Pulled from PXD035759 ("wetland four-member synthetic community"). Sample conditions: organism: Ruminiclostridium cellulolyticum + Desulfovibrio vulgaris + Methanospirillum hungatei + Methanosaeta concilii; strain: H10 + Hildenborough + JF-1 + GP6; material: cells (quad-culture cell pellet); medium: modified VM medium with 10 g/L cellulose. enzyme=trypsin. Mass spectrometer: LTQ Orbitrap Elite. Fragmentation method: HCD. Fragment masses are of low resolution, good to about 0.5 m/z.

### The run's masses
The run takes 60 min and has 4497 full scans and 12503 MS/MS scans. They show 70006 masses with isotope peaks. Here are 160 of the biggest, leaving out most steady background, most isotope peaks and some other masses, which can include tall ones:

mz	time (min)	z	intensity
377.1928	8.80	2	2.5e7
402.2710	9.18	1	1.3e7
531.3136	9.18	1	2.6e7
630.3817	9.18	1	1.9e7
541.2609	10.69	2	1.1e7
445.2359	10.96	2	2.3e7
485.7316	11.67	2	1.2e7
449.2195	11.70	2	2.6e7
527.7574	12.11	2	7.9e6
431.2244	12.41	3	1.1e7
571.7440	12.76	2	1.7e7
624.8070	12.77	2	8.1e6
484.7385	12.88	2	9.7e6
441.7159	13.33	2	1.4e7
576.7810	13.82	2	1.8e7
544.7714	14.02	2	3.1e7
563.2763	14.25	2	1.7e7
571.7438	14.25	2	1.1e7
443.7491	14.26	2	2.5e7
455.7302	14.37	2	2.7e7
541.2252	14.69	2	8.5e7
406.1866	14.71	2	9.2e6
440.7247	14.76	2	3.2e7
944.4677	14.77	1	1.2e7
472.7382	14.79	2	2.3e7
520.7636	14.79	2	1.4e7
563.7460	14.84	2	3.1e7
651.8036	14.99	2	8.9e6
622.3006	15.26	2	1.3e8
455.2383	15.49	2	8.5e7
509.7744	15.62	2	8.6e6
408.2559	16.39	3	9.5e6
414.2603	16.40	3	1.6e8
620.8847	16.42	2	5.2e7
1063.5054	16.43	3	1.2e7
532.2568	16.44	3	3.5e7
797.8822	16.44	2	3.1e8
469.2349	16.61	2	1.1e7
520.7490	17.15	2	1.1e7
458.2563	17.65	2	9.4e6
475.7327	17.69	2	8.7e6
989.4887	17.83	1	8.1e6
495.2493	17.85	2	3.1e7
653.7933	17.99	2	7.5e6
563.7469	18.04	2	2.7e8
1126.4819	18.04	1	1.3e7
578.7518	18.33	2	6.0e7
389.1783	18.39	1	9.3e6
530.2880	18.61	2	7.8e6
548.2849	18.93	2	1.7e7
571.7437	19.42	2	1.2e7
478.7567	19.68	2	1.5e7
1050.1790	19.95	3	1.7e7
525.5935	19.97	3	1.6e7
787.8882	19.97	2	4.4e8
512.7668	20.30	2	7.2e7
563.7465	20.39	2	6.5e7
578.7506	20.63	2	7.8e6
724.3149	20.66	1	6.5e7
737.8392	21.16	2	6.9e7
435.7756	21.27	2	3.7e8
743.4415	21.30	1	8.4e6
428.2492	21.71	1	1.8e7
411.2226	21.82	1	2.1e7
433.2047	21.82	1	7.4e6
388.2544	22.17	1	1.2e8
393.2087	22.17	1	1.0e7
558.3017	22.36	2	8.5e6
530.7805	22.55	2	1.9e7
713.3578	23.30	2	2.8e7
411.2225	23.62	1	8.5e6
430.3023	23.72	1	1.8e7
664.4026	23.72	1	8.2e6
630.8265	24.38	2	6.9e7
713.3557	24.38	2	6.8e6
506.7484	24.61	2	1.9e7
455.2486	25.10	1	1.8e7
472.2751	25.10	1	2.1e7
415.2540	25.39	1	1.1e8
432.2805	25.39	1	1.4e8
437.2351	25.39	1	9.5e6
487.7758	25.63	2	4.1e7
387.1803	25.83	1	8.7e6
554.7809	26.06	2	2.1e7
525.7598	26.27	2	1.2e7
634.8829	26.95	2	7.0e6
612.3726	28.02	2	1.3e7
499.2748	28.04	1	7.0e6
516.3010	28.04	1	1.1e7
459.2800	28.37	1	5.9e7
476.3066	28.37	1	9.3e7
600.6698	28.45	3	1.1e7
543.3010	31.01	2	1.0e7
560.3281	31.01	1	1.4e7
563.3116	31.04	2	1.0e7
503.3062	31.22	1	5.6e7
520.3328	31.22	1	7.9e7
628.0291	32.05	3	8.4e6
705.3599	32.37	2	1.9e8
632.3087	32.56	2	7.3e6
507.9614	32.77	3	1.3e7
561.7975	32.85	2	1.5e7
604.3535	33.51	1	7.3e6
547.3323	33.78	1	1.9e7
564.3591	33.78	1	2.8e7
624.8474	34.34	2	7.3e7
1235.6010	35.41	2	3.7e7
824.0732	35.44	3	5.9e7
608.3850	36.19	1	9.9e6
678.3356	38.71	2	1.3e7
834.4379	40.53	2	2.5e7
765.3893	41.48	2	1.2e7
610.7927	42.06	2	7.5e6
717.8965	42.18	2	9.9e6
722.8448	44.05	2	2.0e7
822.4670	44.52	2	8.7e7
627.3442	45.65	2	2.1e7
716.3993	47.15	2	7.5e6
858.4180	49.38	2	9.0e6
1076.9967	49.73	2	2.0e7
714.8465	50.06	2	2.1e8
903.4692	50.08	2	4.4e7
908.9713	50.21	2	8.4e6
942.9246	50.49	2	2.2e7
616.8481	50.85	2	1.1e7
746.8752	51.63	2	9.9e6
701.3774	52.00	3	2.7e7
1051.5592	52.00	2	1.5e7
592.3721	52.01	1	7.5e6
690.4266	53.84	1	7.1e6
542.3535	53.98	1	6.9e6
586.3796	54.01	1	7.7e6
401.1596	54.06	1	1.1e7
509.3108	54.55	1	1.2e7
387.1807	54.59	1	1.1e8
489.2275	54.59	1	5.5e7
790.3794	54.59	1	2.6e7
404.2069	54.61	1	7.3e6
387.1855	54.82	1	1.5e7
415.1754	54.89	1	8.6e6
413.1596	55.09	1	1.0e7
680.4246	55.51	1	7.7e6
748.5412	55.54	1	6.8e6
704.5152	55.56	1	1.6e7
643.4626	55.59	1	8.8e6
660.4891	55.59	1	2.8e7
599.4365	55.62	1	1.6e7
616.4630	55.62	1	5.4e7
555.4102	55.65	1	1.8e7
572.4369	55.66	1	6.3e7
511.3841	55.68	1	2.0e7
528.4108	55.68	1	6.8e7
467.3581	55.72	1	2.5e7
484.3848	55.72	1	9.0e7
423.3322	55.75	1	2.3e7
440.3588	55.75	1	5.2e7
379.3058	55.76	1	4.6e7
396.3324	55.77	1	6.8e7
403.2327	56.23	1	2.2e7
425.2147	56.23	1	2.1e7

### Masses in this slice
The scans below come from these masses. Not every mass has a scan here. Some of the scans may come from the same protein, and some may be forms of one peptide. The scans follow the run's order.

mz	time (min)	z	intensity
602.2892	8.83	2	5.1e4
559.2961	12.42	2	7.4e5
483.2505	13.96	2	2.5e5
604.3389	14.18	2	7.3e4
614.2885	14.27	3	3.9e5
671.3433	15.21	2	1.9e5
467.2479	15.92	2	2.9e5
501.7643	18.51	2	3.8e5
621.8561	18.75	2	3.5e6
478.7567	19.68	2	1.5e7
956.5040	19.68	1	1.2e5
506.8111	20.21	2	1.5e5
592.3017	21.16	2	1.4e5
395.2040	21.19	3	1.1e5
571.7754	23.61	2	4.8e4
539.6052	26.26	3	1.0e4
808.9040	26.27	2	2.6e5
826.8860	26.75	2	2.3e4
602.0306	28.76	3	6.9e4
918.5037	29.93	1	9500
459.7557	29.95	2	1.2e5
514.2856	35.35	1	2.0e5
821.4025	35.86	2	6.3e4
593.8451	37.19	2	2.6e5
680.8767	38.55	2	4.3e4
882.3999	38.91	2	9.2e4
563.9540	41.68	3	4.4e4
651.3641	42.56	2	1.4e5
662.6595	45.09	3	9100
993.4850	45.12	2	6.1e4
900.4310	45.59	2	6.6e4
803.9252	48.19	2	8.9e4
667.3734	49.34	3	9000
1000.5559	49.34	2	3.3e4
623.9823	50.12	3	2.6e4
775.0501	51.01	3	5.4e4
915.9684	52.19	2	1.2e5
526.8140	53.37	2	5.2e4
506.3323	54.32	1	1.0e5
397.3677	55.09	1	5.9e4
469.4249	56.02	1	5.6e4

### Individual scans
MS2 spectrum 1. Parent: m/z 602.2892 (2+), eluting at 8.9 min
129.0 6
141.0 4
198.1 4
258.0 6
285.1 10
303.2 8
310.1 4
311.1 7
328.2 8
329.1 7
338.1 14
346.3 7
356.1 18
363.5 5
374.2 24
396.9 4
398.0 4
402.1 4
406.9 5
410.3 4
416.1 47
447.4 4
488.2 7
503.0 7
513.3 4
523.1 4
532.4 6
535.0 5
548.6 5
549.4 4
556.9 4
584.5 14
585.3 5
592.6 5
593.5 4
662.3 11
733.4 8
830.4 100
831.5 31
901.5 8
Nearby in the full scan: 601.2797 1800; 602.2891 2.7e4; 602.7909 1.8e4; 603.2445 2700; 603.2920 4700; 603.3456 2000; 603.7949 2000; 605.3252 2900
First choice: SGSAAPAGSAGASGR
Match confidence: strong, 90%
Protein: Heat shock protein DnaJ domain protein (Ccel_1465, B8I1Z3)
Annotation: 830.4 (y10), 416.1 (y10^2+), 831.5 (y10 M+1), 374.2 (b5), 356.1 (b5-H2O), 662.3 (y8), 285.1 (b4-H2O), 303.2 (b4), 733.4 (y9), 901.5 (y11), 346.3 (a5), 447.4 (y5)

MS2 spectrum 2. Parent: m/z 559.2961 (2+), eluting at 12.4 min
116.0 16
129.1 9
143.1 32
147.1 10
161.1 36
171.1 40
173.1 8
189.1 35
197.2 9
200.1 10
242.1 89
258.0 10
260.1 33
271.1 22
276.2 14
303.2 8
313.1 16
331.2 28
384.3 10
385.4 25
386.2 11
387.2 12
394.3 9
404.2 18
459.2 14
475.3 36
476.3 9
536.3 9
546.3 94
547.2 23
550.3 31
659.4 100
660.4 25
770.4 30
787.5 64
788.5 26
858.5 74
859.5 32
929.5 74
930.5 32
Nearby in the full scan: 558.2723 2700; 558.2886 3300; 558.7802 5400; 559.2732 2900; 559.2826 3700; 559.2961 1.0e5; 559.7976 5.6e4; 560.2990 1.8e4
First choice: STAAQIAAQEK
Match confidence: very strong, 99%
Protein: Basic membrane lipoprotein (Ccel_1406, B8I1G2)
Annotation: 659.4 (y6), 546.3 (y5), 242.1 (b3-H2O), 858.5 (y8), 929.5 (y9), 787.5 (y7), 171.1 (b2-H2O), 161.1 (a2), 475.3 (y4), 189.1 (b2), 260.1 (b3), 930.5 (y9 M+1), 859.5 (y8 M+1), 550.3 (precursor-H2O^2+), 770.4 (y7-NH3), 331.2 (b4), 788.5 (y7 M+1), 385.4 (y7-H2O^2+), 660.4 (y6 M+1), 547.2 (y5 M+1), 404.2 (y3), 313.1 (b4-H2O), 459.2 (b5), 276.2 (y2), 387.2 (y3-NH3), 147.1 (y1), 476.3 (y4 M+1), 394.3 (y7^2+), 129.1 (y1-H2O), 303.2 (a4)

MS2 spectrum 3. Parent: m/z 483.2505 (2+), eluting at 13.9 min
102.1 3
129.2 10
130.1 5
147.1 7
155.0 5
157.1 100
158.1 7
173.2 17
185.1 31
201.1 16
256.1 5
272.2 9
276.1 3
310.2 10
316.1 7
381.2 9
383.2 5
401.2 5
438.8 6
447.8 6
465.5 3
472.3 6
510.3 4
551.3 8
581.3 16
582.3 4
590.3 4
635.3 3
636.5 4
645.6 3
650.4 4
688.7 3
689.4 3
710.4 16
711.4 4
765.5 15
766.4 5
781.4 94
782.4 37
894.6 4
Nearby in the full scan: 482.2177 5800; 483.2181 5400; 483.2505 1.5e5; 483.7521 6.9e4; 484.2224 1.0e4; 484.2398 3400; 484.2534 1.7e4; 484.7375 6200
First choice: AIAEAEAYK
Match confidence: very strong, 99%
Protein: Pyruvate:ferredoxin oxidoreductase (Ccel_1164, B8I021)
Annotation: 157.1 (a2), 781.4 (y7), 782.4 (y7 M+1), 185.1 (b2), 581.3 (y5), 710.4 (y6), 129.2 (y1-H2O), 310.2 (y2), 381.2 (y3), 147.1 (y1), 447.8 (y8^2+), 256.1 (b3), 711.4 (y6 M+1), 510.3 (y4), 894.6 (y8), 582.3 (y5 M+1)

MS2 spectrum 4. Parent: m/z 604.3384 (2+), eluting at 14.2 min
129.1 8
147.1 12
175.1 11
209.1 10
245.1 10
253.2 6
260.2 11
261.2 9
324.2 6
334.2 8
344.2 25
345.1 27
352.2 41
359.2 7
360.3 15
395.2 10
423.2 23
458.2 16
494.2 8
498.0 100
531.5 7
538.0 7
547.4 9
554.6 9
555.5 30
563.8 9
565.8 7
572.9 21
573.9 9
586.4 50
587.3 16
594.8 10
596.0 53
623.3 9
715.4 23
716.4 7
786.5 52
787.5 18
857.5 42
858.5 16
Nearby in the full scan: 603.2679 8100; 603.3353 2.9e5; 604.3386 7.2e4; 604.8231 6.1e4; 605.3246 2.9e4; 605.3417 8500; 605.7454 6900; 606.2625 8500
First choice: none found

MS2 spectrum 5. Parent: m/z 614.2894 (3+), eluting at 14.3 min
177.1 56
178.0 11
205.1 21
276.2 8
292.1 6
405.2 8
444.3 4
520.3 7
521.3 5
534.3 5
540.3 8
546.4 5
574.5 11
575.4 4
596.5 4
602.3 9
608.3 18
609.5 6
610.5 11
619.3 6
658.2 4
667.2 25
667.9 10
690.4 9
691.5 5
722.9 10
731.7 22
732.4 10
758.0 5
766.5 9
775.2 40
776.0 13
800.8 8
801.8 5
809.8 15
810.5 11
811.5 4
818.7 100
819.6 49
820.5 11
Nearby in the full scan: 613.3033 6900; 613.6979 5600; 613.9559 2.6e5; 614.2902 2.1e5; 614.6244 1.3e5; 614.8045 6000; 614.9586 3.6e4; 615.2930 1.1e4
First choice: unassigned

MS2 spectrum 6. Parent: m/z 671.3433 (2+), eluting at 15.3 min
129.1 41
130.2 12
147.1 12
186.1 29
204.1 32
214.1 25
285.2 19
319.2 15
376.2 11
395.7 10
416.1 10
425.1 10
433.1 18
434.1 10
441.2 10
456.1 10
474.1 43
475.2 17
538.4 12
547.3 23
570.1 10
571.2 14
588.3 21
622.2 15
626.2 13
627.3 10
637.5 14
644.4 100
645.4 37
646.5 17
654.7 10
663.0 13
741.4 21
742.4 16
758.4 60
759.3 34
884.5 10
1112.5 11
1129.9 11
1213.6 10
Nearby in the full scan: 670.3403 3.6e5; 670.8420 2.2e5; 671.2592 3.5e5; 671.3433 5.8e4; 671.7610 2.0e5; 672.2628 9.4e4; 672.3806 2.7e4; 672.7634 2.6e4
First choice: none found

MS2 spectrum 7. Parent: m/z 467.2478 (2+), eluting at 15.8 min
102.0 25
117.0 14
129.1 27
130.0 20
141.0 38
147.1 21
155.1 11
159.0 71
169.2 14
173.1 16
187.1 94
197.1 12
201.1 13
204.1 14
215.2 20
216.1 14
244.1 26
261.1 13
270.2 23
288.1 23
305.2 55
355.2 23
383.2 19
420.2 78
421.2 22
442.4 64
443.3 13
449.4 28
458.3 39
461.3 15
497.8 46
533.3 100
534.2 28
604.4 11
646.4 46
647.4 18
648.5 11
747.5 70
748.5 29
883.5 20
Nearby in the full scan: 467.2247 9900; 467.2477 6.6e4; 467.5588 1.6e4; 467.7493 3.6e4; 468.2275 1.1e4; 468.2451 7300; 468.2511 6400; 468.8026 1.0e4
First choice: GETLIDTGK
Match confidence: very strong, 99%
Protein: Aspartate carbamoyltransferase catalytic subunit (pyrB, B8I769)
Annotation: 533.3 (y5), 187.1 (b2), 420.2 (y4), 159.0 (a2), 747.5 (y7), 305.2 (y3), 646.4 (y6), 458.3 (precursor-H2O^2+), 748.5 (y7 M+1), 534.2 (y5 M+1), 129.1 (y1-H2O), 270.2 (b3-H2O), 288.1 (b3), 421.2 (y4 M+1), 147.1 (y1), 383.2 (b4-H2O), 647.4 (y6 M+1), 204.1 (y2), 169.2 (b2-H2O)

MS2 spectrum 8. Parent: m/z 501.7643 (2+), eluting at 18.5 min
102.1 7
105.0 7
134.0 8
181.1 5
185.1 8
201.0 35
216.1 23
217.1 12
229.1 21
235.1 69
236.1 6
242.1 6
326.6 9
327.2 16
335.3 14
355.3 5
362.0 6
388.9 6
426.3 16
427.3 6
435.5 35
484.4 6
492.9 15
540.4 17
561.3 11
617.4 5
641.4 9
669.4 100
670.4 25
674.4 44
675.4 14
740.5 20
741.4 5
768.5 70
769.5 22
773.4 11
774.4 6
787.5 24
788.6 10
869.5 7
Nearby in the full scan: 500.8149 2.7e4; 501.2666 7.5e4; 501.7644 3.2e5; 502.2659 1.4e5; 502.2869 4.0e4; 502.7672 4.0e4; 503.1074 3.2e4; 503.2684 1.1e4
First choice: RGIVNEVTD
Match confidence: very strong, 99%
Protein: Aspartate carbamoyltransferase catalytic subunit (pyrB, B8I769)
Annotation: 669.4 (b6), 768.5 (b7), 235.1 (y2), 435.5 (b8^2+), 670.4 (b6 M+1), 769.5 (b7 M+1), 740.5 (a7), 540.4 (b5), 327.2 (b3), 426.3 (b4), 492.9 (precursor-H2O^2+), 335.3 (b6^2+), 641.4 (a6), 134.0 (y1), 869.5 (b8), 427.3 (b4 M+1)

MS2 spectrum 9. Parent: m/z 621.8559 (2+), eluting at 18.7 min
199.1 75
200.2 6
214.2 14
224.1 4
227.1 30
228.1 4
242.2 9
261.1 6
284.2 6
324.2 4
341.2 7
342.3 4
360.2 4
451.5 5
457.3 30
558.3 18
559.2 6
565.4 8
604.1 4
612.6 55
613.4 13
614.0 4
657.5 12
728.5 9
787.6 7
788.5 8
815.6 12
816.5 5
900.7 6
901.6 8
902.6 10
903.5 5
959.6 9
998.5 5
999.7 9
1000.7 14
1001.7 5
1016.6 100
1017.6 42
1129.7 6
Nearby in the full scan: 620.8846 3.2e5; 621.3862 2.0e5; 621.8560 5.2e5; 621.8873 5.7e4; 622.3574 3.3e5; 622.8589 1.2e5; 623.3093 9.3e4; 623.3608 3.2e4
First choice: IIGGSSAVTPVGGK
Match confidence: very strong, 99%
Protein: Riboflavin biosynthesis protein RibD (Ccel_2006, B8I3L0)
Annotation: 1016.6 (y12), 199.1 (a2), 612.6 (precursor-H2O^2+), 1017.6 (y12 M+1), 227.1 (b2), 457.3 (y5), 558.3 (y6), 657.5 (y7), 815.6 (y9), 902.6 (y10), 728.5 (y8), 959.6 (y11), 565.4 (y13^2+), 341.2 (b4), 1129.7 (y13), 261.1 (y3), 284.2 (b3), 559.2 (y6 M+1), 816.5 (y9 M+1), 998.5 (y12-H2O), 903.5 (y10 M+1), 360.2 (y4)

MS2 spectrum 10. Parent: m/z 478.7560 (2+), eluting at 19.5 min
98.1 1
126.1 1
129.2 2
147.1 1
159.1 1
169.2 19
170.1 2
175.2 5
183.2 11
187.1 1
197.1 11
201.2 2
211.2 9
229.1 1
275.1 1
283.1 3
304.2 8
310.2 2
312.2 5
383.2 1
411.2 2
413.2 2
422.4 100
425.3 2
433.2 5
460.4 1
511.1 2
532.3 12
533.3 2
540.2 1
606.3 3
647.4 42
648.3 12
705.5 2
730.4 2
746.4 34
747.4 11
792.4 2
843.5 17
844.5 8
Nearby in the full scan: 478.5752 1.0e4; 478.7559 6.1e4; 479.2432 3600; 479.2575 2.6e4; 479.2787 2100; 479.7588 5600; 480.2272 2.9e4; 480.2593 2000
First choice: LPVDVEER
Match confidence: very strong, 99%
Protein: Uracil phosphoribosyltransferase (upp, B8I567)
Annotation: 422.4 (y7^2+), 647.4 (y5), 746.4 (y6), 843.5 (y7), 648.3 (y5 M+1), 532.3 (y4), 747.4 (y6 M+1), 183.2 (a2), 211.2 (b2), 304.2 (y2), 844.5 (y7 M+1), 175.2 (y1), 433.2 (y3), 533.3 (y4 M+1), 425.3 (b4)

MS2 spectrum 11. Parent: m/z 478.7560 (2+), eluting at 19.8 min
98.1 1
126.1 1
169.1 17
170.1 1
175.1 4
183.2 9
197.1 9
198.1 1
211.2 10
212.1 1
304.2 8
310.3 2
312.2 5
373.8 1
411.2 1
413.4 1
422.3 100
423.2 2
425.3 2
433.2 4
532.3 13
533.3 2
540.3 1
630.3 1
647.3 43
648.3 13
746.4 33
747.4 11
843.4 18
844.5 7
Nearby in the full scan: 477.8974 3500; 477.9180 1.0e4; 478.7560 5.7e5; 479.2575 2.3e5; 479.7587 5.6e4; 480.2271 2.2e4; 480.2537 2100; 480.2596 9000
Same precursor as scan 10 and at about the same time. The peaks in common include scan 10's y1, y2, y3, y4, y5, y6, y7 and y7^2+.
First choice: LPVDVEER
Match confidence: very strong, 99%
Protein: Uracil phosphoribosyltransferase (upp, B8I567)
Annotation: 422.3 (y7^2+), 647.3 (y5), 746.4 (y6), 843.4 (y7), 532.3 (y4), 648.3 (y5 M+1), 747.4 (y6 M+1), 211.2 (b2), 183.2 (a2), 304.2 (y2), 844.5 (y7 M+1), 433.2 (y3), 175.1 (y1), 533.3 (y4 M+1), 425.3 (b4)

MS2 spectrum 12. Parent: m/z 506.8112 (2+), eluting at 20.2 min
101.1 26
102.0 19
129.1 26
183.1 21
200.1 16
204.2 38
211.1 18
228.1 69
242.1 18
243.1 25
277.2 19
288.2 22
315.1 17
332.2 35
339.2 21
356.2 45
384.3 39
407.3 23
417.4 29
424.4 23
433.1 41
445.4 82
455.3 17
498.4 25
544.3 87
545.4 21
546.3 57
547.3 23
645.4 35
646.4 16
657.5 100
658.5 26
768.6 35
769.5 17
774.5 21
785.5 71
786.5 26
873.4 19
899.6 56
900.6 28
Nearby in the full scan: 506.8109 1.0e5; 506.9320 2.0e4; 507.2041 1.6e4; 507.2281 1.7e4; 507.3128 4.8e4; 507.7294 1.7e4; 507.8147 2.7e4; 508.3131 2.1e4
First choice: INQLVLQGK
Match confidence: very strong, 99%
Protein: Nuclease SbcCD subunit C (Ccel_2709, B8I7E9)
Annotation: 657.5 (y6), 544.3 (y5), 445.4 (y4), 785.5 (y7), 228.1 (b2), 899.6 (y8), 356.2 (b3), 204.2 (y2), 332.2 (y3), 900.6 (y8 M+1), 786.5 (y7 M+1), 129.1 (y1-H2O), 658.5 (y6 M+1), 339.2 (b3-NH3), 545.4 (y5 M+1), 211.1 (b2-NH3), 315.1 (y3-NH3), 200.1 (a2)

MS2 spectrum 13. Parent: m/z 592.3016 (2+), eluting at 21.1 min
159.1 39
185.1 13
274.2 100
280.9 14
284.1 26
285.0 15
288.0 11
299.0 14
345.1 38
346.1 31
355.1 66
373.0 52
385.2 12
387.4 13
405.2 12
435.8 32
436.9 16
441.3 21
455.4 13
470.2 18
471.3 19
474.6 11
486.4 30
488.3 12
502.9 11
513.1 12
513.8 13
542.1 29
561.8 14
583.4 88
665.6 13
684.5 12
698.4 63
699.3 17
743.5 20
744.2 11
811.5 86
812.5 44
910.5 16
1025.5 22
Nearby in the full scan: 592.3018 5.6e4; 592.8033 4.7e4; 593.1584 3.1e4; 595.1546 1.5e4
First choice: TGDVLDLGEHK
Match confidence: very strong, 99%
Protein: Beta-lactamase domain protein (Ccel_0321, B8I5P1)
Annotation: 274.2 (b3), 811.5 (y7), 355.1 (b4-H2O), 698.4 (y6), 373.0 (b4), 812.5 (y7 M+1), 159.1 (b2), 486.4 (b5), 542.1 (y10^2+), 284.1 (y2), 1025.5 (y9), 743.5 (a8), 470.2 (y4), 699.3 (y6 M+1), 910.5 (y8)

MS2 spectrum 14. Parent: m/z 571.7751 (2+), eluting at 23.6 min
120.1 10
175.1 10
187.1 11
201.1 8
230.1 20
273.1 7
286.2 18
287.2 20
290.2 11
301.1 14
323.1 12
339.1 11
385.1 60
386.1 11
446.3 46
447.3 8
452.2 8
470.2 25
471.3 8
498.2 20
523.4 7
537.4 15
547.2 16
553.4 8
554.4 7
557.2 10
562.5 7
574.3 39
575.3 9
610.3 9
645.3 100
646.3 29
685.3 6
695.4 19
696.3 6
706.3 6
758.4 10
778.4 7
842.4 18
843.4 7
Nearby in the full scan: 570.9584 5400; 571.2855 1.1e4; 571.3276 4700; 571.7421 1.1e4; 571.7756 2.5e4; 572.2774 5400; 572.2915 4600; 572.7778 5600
First choice: (-17.03)-QSADIAQGVDR
Match confidence: very strong, 99%
Protein: S-adenosylmethionine synthase (metK, Q729A3, Nitratidesulfovibrio vulgaris)
Annotation: 645.3 (y6), 385.1 (b4), 446.3 (y4), 574.3 (y5), 646.3 (y6 M+1), 470.2 (a5), 498.2 (b5), 386.1 (b4 M+1), 290.2 (y2), 557.2 (y5-NH3), 175.1 (y1), 758.4 (y7), 575.3 (y5 M+1), 447.3 (y4 M+1), 273.1 (y2-NH3)

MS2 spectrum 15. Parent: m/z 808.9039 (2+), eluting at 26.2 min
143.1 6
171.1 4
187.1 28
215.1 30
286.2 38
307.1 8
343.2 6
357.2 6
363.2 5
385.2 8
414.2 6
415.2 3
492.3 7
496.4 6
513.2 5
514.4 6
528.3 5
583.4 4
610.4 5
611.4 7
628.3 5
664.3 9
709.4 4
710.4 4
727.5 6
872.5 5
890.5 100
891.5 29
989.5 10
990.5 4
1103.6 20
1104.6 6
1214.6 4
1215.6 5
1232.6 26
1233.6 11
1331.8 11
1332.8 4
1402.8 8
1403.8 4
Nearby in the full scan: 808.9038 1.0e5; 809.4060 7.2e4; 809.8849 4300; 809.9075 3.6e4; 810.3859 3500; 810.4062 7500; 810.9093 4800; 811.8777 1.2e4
First choice: TLAVENVPETAESEK
Match confidence: very strong, 99%
Protein: Basic membrane lipoprotein (Ccel_1406, B8I1G2)
Annotation: 890.5 (y8), 286.2 (b3), 215.1 (b2), 891.5 (y8 M+1), 187.1 (a2), 1232.6 (y11), 1103.6 (y10), 1233.6 (y11 M+1), 1331.8 (y12), 989.5 (y9), 664.3 (y6), 385.2 (b4), 1402.8 (y13), 611.4 (b6-NH3), 492.3 (y4), 727.5 (b7), 514.4 (b5), 496.4 (b5-H2O), 1104.6 (y10 M+1), 357.2 (a4), 872.5 (y8-H2O), 1215.6 (y11-NH3), 363.2 (y3), 628.3 (b6), 610.4 (b6-H2O), 1332.8 (y12 M+1), 710.4 (b7-NH3), 1403.8 (y13 M+1), 990.5 (y9 M+1), 1214.6 (y11-H2O), 709.4 (b7-H2O)

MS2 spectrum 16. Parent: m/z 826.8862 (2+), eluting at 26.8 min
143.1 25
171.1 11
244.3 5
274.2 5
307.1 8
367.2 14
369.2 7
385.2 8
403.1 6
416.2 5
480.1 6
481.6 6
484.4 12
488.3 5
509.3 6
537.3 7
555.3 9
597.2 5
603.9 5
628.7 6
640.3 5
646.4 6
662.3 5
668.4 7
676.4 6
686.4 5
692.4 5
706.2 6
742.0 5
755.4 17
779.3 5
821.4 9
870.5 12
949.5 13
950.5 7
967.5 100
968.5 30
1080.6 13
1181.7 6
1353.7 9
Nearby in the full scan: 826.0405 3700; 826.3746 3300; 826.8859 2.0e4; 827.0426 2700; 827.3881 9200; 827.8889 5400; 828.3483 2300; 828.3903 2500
First choice: GIEDGTLPN(+0.98)GTSAYEK
Match confidence: very strong, 98%
Protein: Pyruvate:ferredoxin oxidoreductase (Ccel_1164, B8I021)
Annotation: 967.5 (y9), 968.5 (y9 M+1), 143.1 (a2), 755.4 (y7), 949.5 (y9-H2O), 1080.6 (y10), 870.5 (y8), 484.4 (y9^2+), 171.1 (b2), 555.3 (b6-H2O), 1353.7 (y13), 668.4 (b7-H2O), 1181.7 (y11), 686.4 (b7), 742.0 (y14^2+), 597.2 (y5)

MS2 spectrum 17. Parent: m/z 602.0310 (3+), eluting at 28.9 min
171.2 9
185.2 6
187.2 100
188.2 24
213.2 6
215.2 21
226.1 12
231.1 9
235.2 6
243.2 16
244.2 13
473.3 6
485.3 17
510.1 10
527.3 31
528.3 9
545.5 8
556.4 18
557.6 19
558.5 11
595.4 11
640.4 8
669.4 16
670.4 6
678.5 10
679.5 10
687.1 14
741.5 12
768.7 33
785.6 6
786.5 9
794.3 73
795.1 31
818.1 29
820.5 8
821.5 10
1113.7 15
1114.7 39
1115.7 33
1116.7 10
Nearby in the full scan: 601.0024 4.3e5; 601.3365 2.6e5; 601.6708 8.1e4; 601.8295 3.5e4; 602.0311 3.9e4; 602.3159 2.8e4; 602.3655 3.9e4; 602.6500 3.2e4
First choice: VLIKPAAQGTGVIAGGPVR
Match confidence: strong, 90%
Protein: Small ribosomal subunit protein uS5 (rpsE, B8I7Z6)
Annotation: 768.7 (y8), 556.4 (y6), 485.3 (y5), 243.2 (y5^2+), 669.4 (y7), 510.1 (b11-H2O^2+), 821.5 (b8), 213.2 (b2), 670.4 (y7 M+1), 185.2 (a2)

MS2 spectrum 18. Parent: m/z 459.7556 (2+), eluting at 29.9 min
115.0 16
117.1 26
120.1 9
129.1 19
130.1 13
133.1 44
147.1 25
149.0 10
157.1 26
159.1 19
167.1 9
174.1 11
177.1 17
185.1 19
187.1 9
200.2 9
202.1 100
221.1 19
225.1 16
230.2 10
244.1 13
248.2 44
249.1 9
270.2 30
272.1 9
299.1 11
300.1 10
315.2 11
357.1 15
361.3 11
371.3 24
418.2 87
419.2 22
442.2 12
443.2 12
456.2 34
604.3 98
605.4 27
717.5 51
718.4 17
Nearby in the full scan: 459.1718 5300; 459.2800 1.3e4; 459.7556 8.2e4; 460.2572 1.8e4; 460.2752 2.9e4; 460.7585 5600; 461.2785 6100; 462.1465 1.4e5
First choice: SNIWGLTK
Match confidence: very strong, 99%
Protein: Aspartate carbamoyltransferase catalytic subunit (pyrB, B8I769)
Annotation: 202.1 (b2), 604.3 (y5), 418.2 (y4), 717.5 (y6), 248.2 (y2), 605.4 (y5 M+1), 147.1 (y1), 419.2 (y4 M+1), 129.1 (y1-H2O), 185.1 (b2-NH3), 159.1 (W immonium), 718.4 (y6 M+1), 361.3 (y3), 315.2 (b3), 174.1 (a2), 230.2 (y2-H2O)

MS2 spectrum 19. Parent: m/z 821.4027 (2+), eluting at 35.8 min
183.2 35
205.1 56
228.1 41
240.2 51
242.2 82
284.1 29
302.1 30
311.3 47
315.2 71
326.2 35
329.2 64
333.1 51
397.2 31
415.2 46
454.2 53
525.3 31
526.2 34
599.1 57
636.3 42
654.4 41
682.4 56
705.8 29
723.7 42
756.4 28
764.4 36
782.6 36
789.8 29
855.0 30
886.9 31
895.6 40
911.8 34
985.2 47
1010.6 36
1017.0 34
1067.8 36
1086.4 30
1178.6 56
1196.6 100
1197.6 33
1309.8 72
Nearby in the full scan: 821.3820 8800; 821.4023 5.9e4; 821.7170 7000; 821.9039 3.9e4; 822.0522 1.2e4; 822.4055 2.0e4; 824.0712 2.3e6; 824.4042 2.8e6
First choice: EKAPDLQLDGELQAD
Match confidence: very strong, 99%
Protein: Phosphate acetyltransferase (Ccel_2137, B8I448)
Annotation: 1196.6 (b11), 1309.8 (b12), 329.2 (b3), 205.1 (y2), 1178.6 (b11-H2O), 240.2 (b2-H2O), 333.1 (y3), 311.3 (b3-H2O), 654.4 (b6), 895.6 (b8), 1010.6 (b9), 764.4 (b7-H2O), 1197.6 (b11 M+1)

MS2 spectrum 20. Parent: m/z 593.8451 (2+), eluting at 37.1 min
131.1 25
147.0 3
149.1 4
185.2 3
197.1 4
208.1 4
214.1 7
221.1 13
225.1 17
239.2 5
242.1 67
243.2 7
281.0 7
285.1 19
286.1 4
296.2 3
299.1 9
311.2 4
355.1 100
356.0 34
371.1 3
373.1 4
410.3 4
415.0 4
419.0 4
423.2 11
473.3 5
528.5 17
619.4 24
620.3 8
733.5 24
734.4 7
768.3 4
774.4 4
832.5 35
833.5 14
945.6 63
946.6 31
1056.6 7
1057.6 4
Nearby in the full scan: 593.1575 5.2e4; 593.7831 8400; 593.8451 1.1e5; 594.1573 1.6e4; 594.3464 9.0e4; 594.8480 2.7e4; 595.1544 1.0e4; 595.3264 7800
First choice: LQIVNPVFEK
Match confidence: very strong, 99%
Protein: ATP-dependent DNA helicase RecG (Ccel_1882, B8I387)
Annotation: 355.1 (b3), 242.1 (b2), 945.6 (y8), 832.5 (y7), 356.0 (b3 M+1), 946.6 (y8 M+1), 733.5 (y6), 619.4 (y5), 528.5 (y9-H2O^2+), 225.1 (b2-NH3), 833.5 (y7 M+1), 423.2 (y3), 620.3 (y5 M+1), 214.1 (a2), 1056.6 (y9-NH3), 734.4 (y6 M+1), 473.3 (y8^2+), 1057.6 (y9-NH3 M+1), 147.0 (y1)

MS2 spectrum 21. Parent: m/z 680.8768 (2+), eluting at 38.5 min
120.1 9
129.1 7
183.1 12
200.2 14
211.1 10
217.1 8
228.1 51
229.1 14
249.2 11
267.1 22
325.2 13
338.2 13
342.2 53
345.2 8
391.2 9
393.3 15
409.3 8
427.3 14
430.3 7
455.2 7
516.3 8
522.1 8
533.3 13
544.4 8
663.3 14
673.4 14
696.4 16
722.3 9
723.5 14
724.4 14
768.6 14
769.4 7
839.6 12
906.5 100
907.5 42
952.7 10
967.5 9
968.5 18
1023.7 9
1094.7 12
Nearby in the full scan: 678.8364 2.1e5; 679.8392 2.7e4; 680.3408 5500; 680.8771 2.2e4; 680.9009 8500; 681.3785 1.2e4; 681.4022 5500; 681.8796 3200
First choice: LNNIPLYGLESK
Match confidence: strong, 90%
Protein: Radical SAM domain protein (Ccel_1317, B8I173)
Annotation: 906.5 (y8), 342.2 (b3), 228.1 (b2), 907.5 (y8 M+1), 696.4 (y6), 200.2 (a2), 427.3 (a4), 533.3 (y5), 325.2 (b3-NH3), 211.1 (b2-NH3), 516.3 (y5-NH3), 345.2 (y3-H2O), 217.1 (y2-NH3), 455.2 (b4), 129.1 (y1-H2O)

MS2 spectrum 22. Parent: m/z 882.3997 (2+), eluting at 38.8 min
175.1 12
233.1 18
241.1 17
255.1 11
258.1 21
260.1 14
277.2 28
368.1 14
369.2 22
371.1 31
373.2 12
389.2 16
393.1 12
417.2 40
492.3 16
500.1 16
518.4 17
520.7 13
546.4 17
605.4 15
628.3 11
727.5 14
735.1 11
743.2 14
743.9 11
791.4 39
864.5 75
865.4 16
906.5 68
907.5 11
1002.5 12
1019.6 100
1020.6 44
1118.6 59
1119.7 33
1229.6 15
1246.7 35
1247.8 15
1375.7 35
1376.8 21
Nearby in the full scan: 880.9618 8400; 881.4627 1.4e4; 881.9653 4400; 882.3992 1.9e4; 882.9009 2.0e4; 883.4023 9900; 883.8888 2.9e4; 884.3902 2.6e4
First choice: EMQEQVLDNMELER
Match confidence: very strong, 98%
Protein: Elongation factor 4 (lepA, B8I3E6)
Annotation: 1019.6 (y8), 906.5 (y7), 1118.6 (y9), 1020.6 (y8 M+1), 417.2 (y3), 791.4 (y6), 1246.7 (y10), 1375.7 (y11), 1119.7 (y9 M+1), 371.1 (b3-H2O), 1376.8 (y11 M+1), 233.1 (a2), 546.4 (y4), 518.4 (b4), 389.2 (b3), 1229.6 (y10-NH3), 1247.8 (y10 M+1), 727.5 (b6-H2O), 1002.5 (y8-NH3), 175.1 (y1), 907.5 (y7 M+1), 628.3 (b5-H2O)

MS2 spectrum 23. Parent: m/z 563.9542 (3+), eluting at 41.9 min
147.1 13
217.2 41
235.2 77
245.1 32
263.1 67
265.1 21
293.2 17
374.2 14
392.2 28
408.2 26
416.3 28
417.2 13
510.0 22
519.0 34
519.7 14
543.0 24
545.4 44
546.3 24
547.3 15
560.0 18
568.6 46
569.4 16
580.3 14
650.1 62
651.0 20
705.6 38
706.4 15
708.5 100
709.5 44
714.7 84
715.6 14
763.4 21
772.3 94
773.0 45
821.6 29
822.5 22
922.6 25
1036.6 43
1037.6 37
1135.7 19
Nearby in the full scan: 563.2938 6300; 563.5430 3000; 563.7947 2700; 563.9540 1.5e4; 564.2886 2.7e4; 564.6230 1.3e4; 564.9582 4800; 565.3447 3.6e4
First choice: FDEYVNTLYELRK
Match confidence: very strong, 99%
Protein: Phosphate acetyltransferase (Ccel_2137, B8I448)
Annotation: 708.5 (y5), 772.3 (y12^2+ or b12^2+), 714.7 (y11^2+), 235.2 (a2), 263.1 (b2), 650.1 (y10^2+), 568.6 (y9^2+), 709.5 (y5 M+1), 545.4 (y4), 1036.6 (y8), 519.0 (y8^2+), 245.1 (b2-H2O), 821.6 (y6), 392.2 (b3), 416.3 (y3), 922.6 (y7), 510.0 (y8-H2O^2+), 1135.7 (y9), 374.2 (b3-H2O), 147.1 (y1)

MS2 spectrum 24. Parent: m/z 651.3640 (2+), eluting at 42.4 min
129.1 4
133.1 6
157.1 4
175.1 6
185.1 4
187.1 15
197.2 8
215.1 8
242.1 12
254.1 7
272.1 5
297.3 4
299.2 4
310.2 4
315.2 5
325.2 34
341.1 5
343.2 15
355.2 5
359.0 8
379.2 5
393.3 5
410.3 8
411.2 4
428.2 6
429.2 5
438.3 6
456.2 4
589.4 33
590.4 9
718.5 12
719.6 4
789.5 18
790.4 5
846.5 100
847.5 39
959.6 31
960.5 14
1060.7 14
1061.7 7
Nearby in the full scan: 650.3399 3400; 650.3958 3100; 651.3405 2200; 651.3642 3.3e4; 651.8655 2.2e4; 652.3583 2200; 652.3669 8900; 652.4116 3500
First choice: AGLTIGAEPLGFR
Match confidence: very strong, 99%
Protein: Beta-lactamase domain protein (Ccel_0321, B8I5P1)
Annotation: 846.5 (y8), 847.5 (y8 M+1), 325.2 (b4-H2O), 589.4 (y5), 959.6 (y9), 789.5 (y7), 343.2 (b4), 960.5 (y9 M+1), 1060.7 (y10), 718.5 (y6), 242.1 (b3), 590.4 (y5 M+1), 1061.7 (y10 M+1), 175.1 (y1), 428.2 (a5), 438.3 (b5-H2O), 379.2 (y3), 790.4 (y7 M+1), 315.2 (a4), 456.2 (b5), 719.6 (y6 M+1), 129.1 (b2), 157.1 (y1-H2O)

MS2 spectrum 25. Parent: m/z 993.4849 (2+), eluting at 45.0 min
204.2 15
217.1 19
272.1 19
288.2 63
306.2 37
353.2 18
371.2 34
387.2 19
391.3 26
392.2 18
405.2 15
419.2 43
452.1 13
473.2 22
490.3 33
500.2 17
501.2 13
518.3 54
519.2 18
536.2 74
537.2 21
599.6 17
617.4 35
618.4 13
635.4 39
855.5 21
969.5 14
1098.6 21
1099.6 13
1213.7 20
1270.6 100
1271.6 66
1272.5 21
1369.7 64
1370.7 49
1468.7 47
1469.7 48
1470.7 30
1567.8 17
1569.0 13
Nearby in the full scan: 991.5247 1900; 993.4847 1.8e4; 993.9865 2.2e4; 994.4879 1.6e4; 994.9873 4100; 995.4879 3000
First choice: FSALVVVGDENGYVGSGMGK
Match confidence: very strong, 99%
Protein: Small ribosomal subunit protein uS5 (rpsE, B8I7Z6)
Annotation: 1270.6 (y13), 536.2 (y6), 1271.6 (y13 M+1), 1369.7 (y14), 288.2 (b3-H2O), 518.3 (b5), 1370.7 (y14 M+1), 1469.7 (y15 M+1), 1468.7 (y15), 419.2 (b4), 635.4 (y7), 306.2 (b3), 617.4 (b6), 490.3 (a5), 391.3 (a4), 1098.6 (y11), 855.5 (y9), 537.2 (y6 M+1), 1213.7 (y12), 217.1 (b2-H2O), 1567.8 (y16), 500.2 (b5-H2O), 204.2 (y2), 969.5 (y10), 1099.6 (y11 M+1), 1569.0 (y16 M+1), 618.4 (b6 M+1)

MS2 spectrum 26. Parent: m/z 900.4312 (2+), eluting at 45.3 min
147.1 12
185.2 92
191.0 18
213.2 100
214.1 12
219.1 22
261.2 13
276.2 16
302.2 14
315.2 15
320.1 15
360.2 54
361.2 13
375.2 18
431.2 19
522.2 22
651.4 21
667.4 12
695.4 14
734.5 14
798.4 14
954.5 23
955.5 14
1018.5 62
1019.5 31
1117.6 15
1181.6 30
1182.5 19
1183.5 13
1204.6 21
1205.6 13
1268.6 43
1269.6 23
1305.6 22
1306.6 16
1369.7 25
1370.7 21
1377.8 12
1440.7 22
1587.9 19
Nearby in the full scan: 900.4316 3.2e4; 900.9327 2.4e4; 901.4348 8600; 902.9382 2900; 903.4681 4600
First choice: VIFATSYGYM(+15.99)EFVEK
Match confidence: very strong, 99%
Protein: Basic membrane lipoprotein (Ccel_1406, B8I1G2)
Annotation: 213.2 (b2), 185.2 (a2), 1018.5 (y8), 360.2 (b3), 1268.6 (y10), 1019.5 (y8 M+1), 1181.6 (y9), 1369.7 (y11), 1269.6 (y10 M+1), 1440.7 (y12), 522.2 (y4), 651.4 (y5), 1370.7 (y11 M+1), 1182.5 (y9 M+1), 431.2 (b4), 1587.9 (y13), 375.2 (y3), 276.2 (y2), 798.4 (y6), 361.2 (b3 M+1), 147.1 (y1)

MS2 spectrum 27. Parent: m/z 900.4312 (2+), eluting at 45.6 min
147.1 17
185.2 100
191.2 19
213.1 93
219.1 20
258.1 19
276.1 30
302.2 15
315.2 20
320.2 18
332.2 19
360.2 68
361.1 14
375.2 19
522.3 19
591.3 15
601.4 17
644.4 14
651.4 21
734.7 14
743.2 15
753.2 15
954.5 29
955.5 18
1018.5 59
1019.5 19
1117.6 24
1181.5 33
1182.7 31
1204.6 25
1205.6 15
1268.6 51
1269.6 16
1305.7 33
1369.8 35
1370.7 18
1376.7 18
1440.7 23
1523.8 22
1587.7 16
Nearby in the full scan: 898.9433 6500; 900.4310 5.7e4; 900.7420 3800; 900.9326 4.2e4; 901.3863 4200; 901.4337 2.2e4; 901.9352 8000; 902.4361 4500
The same precursor as scan 26 and at about the same time. Recurring here: scan 26's y4, y5, y8, y9, y10, y11, y12 and y13.
First choice: VIFATSYGYM(+15.99)EFVEK
Match confidence: very strong, 99%
Protein: Basic membrane lipoprotein (Ccel_1406, B8I1G2)
Annotation: 185.2 (a2), 213.1 (b2), 360.2 (b3), 1018.5 (y8), 1268.6 (y10), 1369.8 (y11), 1181.5 (y9), 276.1 (y2), 1440.7 (y12), 651.4 (y5), 1019.5 (y8 M+1), 332.2 (a3), 375.2 (y3), 258.1 (y2-H2O), 522.3 (y4), 1370.7 (y11 M+1), 601.4 (b6-H2O), 147.1 (y1), 1587.7 (y13), 1269.6 (y10 M+1), 591.3 (y9^2+ or a6), 361.1 (b3 M+1)

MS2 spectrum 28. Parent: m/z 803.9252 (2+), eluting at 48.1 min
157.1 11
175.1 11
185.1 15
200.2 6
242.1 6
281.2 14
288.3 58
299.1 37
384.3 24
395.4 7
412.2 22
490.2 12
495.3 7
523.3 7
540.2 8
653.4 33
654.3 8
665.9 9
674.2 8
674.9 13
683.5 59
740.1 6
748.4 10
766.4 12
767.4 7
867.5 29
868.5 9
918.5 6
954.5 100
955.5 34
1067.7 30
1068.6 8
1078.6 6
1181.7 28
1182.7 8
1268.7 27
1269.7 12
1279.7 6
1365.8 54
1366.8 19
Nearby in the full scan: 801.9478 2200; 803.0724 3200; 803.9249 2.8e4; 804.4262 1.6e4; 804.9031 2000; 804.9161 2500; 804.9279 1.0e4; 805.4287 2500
First choice: LKPSARVFDTSEEK
Match confidence: weak, 60%
Protein: Phosphatidylserine decarboxylase proenzyme (psd, B8I6U9), if the peptide is right
Annotation: 954.5 (y8), 683.5 (y12^2+), 1365.8 (y12), 955.5 (y8 M+1), 653.4 (b6), 1181.7 (y10), 1268.7 (y11), 1366.8 (y12 M+1), 1269.7 (y11 M+1), 1182.7 (y10 M+1), 654.3 (b6 M+1)

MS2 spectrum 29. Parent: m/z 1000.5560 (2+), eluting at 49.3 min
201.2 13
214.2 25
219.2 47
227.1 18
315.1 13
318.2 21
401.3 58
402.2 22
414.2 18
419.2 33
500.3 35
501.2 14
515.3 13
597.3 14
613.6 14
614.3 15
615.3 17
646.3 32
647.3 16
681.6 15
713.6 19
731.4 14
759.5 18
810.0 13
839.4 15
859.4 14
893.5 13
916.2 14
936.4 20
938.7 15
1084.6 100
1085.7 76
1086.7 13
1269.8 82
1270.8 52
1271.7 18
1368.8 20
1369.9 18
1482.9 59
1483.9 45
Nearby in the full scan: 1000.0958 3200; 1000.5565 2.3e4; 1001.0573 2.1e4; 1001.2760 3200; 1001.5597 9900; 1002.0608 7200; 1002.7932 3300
First choice: AFVTVNVGQPEVLGTEIVK
Match confidence: very strong, 99%
Protein: Flagellar Assembly Protein A N-terminal region domain-containing protein (Ccel_0028, B8I3T9)
Annotation: 1084.6 (y10), 1269.8 (y12), 1085.7 (y10 M+1), 1482.9 (y14), 401.3 (b4-H2O), 1270.8 (y12 M+1), 219.2 (b2), 1483.9 (y14 M+1), 500.3 (b5-H2O), 419.2 (b4), 646.3 (y6), 402.2 (b4-H2O M+1), 318.2 (b3), 1368.8 (y13), 713.6 (b7-H2O), 1369.9 (y13 M+1), 759.5 (y7), 615.3 (b6-NH3), 647.3 (y6 M+1), 614.3 (b6-H2O), 731.4 (b7), 501.2 (b5-H2O M+1), 201.2 (b2-H2O)

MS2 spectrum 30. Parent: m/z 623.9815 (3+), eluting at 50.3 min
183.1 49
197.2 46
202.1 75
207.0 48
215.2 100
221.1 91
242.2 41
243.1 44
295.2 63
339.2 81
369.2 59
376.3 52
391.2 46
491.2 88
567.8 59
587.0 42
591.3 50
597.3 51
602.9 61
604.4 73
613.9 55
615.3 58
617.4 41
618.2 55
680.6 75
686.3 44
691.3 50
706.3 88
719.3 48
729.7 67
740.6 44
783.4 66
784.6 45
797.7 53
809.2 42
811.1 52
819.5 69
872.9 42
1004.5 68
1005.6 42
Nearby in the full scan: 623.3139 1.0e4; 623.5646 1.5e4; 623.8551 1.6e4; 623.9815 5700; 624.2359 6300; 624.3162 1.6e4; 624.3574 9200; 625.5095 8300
First choice: M(+15.99)ENVFVFDHPLIQHK
Match confidence: weak, 60%
Protein: Uracil phosphoribosyltransferase (upp, B8I567), if the peptide is right
Annotation: 567.8 (y9^2+), 618.2 (precursor-H2O^3+), 797.7 (y13^2+), 691.3 (y11^2+), 391.2 (b3), 740.6 (y12^2+)

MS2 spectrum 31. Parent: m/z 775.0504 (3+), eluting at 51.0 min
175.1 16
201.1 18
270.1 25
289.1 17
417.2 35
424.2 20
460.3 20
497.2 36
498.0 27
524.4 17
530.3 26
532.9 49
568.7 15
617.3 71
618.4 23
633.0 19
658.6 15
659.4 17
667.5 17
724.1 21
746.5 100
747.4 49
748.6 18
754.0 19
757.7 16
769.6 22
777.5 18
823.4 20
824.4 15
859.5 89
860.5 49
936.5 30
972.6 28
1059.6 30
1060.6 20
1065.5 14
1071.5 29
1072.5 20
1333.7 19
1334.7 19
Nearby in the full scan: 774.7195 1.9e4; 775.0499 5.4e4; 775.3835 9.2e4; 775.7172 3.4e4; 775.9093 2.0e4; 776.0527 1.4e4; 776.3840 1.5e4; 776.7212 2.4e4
First choice: M(+15.99)YINNGNIGAAESLLESIQNR
Match confidence: very strong, 99%
Protein: Heat shock protein DnaJ domain protein (Ccel_1465, B8I1Z3)
Annotation: 746.5 (y6), 859.5 (y7), 617.3 (y5), 747.4 (y6 M+1), 860.5 (y7 M+1), 532.9 (b10^2+), 497.2 (b9^2+), 417.2 (y3), 936.5 (b8), 1059.6 (y9), 972.6 (y8), 530.3 (y4), 618.4 (y5 M+1), 724.1 (b14-H2O^2+), 823.4 (b7), 424.2 (b3), 1060.6 (y9 M+1), 633.0 (b12^2+), 289.1 (y2), 667.5 (b13-H2O^2+), 175.1 (y1), 568.7 (b11^2+)

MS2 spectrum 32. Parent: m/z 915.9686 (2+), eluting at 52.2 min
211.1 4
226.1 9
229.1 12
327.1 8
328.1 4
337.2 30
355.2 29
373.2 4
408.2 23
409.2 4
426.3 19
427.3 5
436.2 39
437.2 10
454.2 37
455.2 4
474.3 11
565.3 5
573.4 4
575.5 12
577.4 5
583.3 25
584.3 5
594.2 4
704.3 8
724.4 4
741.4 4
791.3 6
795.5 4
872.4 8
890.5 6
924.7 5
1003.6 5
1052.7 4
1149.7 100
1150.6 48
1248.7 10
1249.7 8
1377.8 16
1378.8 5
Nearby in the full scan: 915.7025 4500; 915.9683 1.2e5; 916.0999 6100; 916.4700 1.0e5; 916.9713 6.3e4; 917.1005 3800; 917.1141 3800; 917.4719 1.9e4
First choice: (-17.03)-QVGSVEVPQEAFMSVLK
Match confidence: very strong, 99%
Protein: Elongation factor 4 (lepA, B8I3E6)
Annotation: 1149.7 (y10), 1150.6 (y10 M+1), 436.2 (b5-H2O), 454.2 (b5), 337.2 (b4-H2O), 355.2 (b4), 583.3 (b6), 426.3 (a5), 1377.8 (y12), 575.5 (y10^2+), 1248.7 (y11), 327.1 (a4), 1249.7 (y11 M+1), 890.5 (b9-NH3), 924.7 (y8), 1378.8 (y12 M+1), 584.3 (b6 M+1), 565.3 (b6-H2O), 577.4 (y5), 724.4 (y6), 211.1 (b2), 795.5 (y7), 455.2 (b5 M+1), 1052.7 (y9)

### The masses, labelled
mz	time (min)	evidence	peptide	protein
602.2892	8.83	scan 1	SGSAAPAGSAGASGR	Heat shock protein DnaJ domain protein (B8I1Z3)
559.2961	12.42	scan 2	STAAQIAAQEK	Basic membrane lipoprotein (B8I1G2)
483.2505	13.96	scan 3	AIAEAEAYK	Pyruvate:ferredoxin oxidoreductase (B8I021)
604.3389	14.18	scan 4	unlabelled	-
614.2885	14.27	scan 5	unlabelled	-
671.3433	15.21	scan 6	unlabelled	-
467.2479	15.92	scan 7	GETLIDTGK	pyrB
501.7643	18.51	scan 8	RGIVNEVTD	pyrB
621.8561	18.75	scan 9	IIGGSSAVTPVGGK	Riboflavin biosynthesis protein RibD (B8I3L0)
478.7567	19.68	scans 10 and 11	LPVDVEER	upp
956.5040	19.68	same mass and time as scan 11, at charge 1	LPVDVEER	upp
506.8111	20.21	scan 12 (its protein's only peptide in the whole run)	INQLVLQGK	Nuclease SbcCD subunit C (B8I7E9) (rests on one peptide)
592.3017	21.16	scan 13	TGDVLDLGEHK	Beta-lactamase domain protein (B8I5P1)
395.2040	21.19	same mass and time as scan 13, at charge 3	TGDVLDLGEHK	Beta-lactamase domain protein (B8I5P1)
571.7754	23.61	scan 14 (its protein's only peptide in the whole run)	(-17.03)-QSADIAQGVDR	metK (rests on one peptide)
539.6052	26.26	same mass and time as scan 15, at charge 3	TLAVENVPETAESEK	Basic membrane lipoprotein (B8I1G2)
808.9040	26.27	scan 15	TLAVENVPETAESEK	Basic membrane lipoprotein (B8I1G2)
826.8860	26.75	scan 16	GIEDGTLPN(+0.98)GTSAYEK	Pyruvate:ferredoxin oxidoreductase (B8I021)
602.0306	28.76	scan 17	VLIKPAAQGTGVIAGGPVR	rpsE
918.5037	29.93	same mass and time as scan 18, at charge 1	SNIWGLTK	pyrB
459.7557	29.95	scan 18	SNIWGLTK	pyrB
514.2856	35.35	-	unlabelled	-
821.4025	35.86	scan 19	EKAPDLQLDGELQAD	Phosphate acetyltransferase (B8I448)
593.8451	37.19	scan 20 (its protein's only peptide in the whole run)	LQIVNPVFEK	ATP-dependent DNA helicase RecG (B8I387) (rests on one peptide)
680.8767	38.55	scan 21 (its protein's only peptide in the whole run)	LNNIPLYGLESK	Radical SAM domain protein (B8I173) (rests on one peptide)
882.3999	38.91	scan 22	EMQEQVLDNMELER	lepA
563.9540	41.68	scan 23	FDEYVNTLYELRK	Phosphate acetyltransferase (B8I448)
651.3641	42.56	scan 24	AGLTIGAEPLGFR	Beta-lactamase domain protein (B8I5P1)
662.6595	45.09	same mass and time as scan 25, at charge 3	FSALVVVGDENGYVGSGMGK	rpsE
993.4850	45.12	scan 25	FSALVVVGDENGYVGSGMGK	rpsE
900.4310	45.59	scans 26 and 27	VIFATSYGYM(+15.99)EFVEK	Basic membrane lipoprotein (B8I1G2)
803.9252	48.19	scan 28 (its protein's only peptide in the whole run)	LKPSARVFDTSEEK (uncertain)	psd, if the peptide is right (rests on one peptide)
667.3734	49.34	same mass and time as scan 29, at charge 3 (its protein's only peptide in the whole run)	AFVTVNVGQPEVLGTEIVK	Flagellar Assembly Protein A N-terminal region domain-containing protein (B8I3T9) (rests on one peptide)
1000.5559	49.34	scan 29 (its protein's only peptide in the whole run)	AFVTVNVGQPEVLGTEIVK	Flagellar Assembly Protein A N-terminal region domain-containing protein (B8I3T9) (rests on one peptide)
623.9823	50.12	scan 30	M(+15.99)ENVFVFDHPLIQHK (uncertain)	upp, if the peptide is right
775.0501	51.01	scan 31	M(+15.99)YINNGNIGAAESLLESIQNR	Heat shock protein DnaJ domain protein (B8I1Z3)
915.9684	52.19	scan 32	(-17.03)-QVGSVEVPQEAFMSVLK	lepA
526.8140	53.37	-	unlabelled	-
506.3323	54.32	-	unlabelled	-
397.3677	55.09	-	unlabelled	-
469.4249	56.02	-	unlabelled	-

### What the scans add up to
- Scans 1 and 31: 2 peptides of Heat shock protein DnaJ domain protein (Ccel_1465, B8I1Z3). These scans cover residues 75-89 and 101-121 of its 213 residues.
- Scans 2, 15, 26 and 27: 3 peptides of Basic membrane lipoprotein (Ccel_1406, B8I1G2). These scans cover residues 91-105, 117-131 and 247-257 of its 386 residues.
- Scans 3 and 16: 2 peptides of Pyruvate:ferredoxin oxidoreductase (Ccel_1164, B8I021). These scans cover residues 659-674 and 1059-1067 of its 1176 residues.
- Scans 7, 8 and 18: 3 peptides of Aspartate carbamoyltransferase catalytic subunit (pyrB, B8I769). These scans cover residues 87-95, 173-180 and 305-313 of its 313 residues.
- Scans 13 and 24: 2 peptides of Beta-lactamase domain protein (Ccel_0321, B8I5P1). These scans cover residues 124-134 and 359-371 of its 396 residues.
- Scans 17 and 25: 2 peptides of Small ribosomal subunit protein uS5 (rpsE, B8I7Z6). These scans cover residues 34-53 and 95-113 of its 167 residues.
- Scans 19 and 23: 2 peptides of Phosphate acetyltransferase (Ccel_2137, B8I448). These scans cover residues 75-87 and 232-246 of its 331 residues.
- Scans 22 and 32: 2 peptides of Elongation factor 4 (lepA, B8I3E6). These scans cover residues 40-53 and 584-600 of its 602 residues.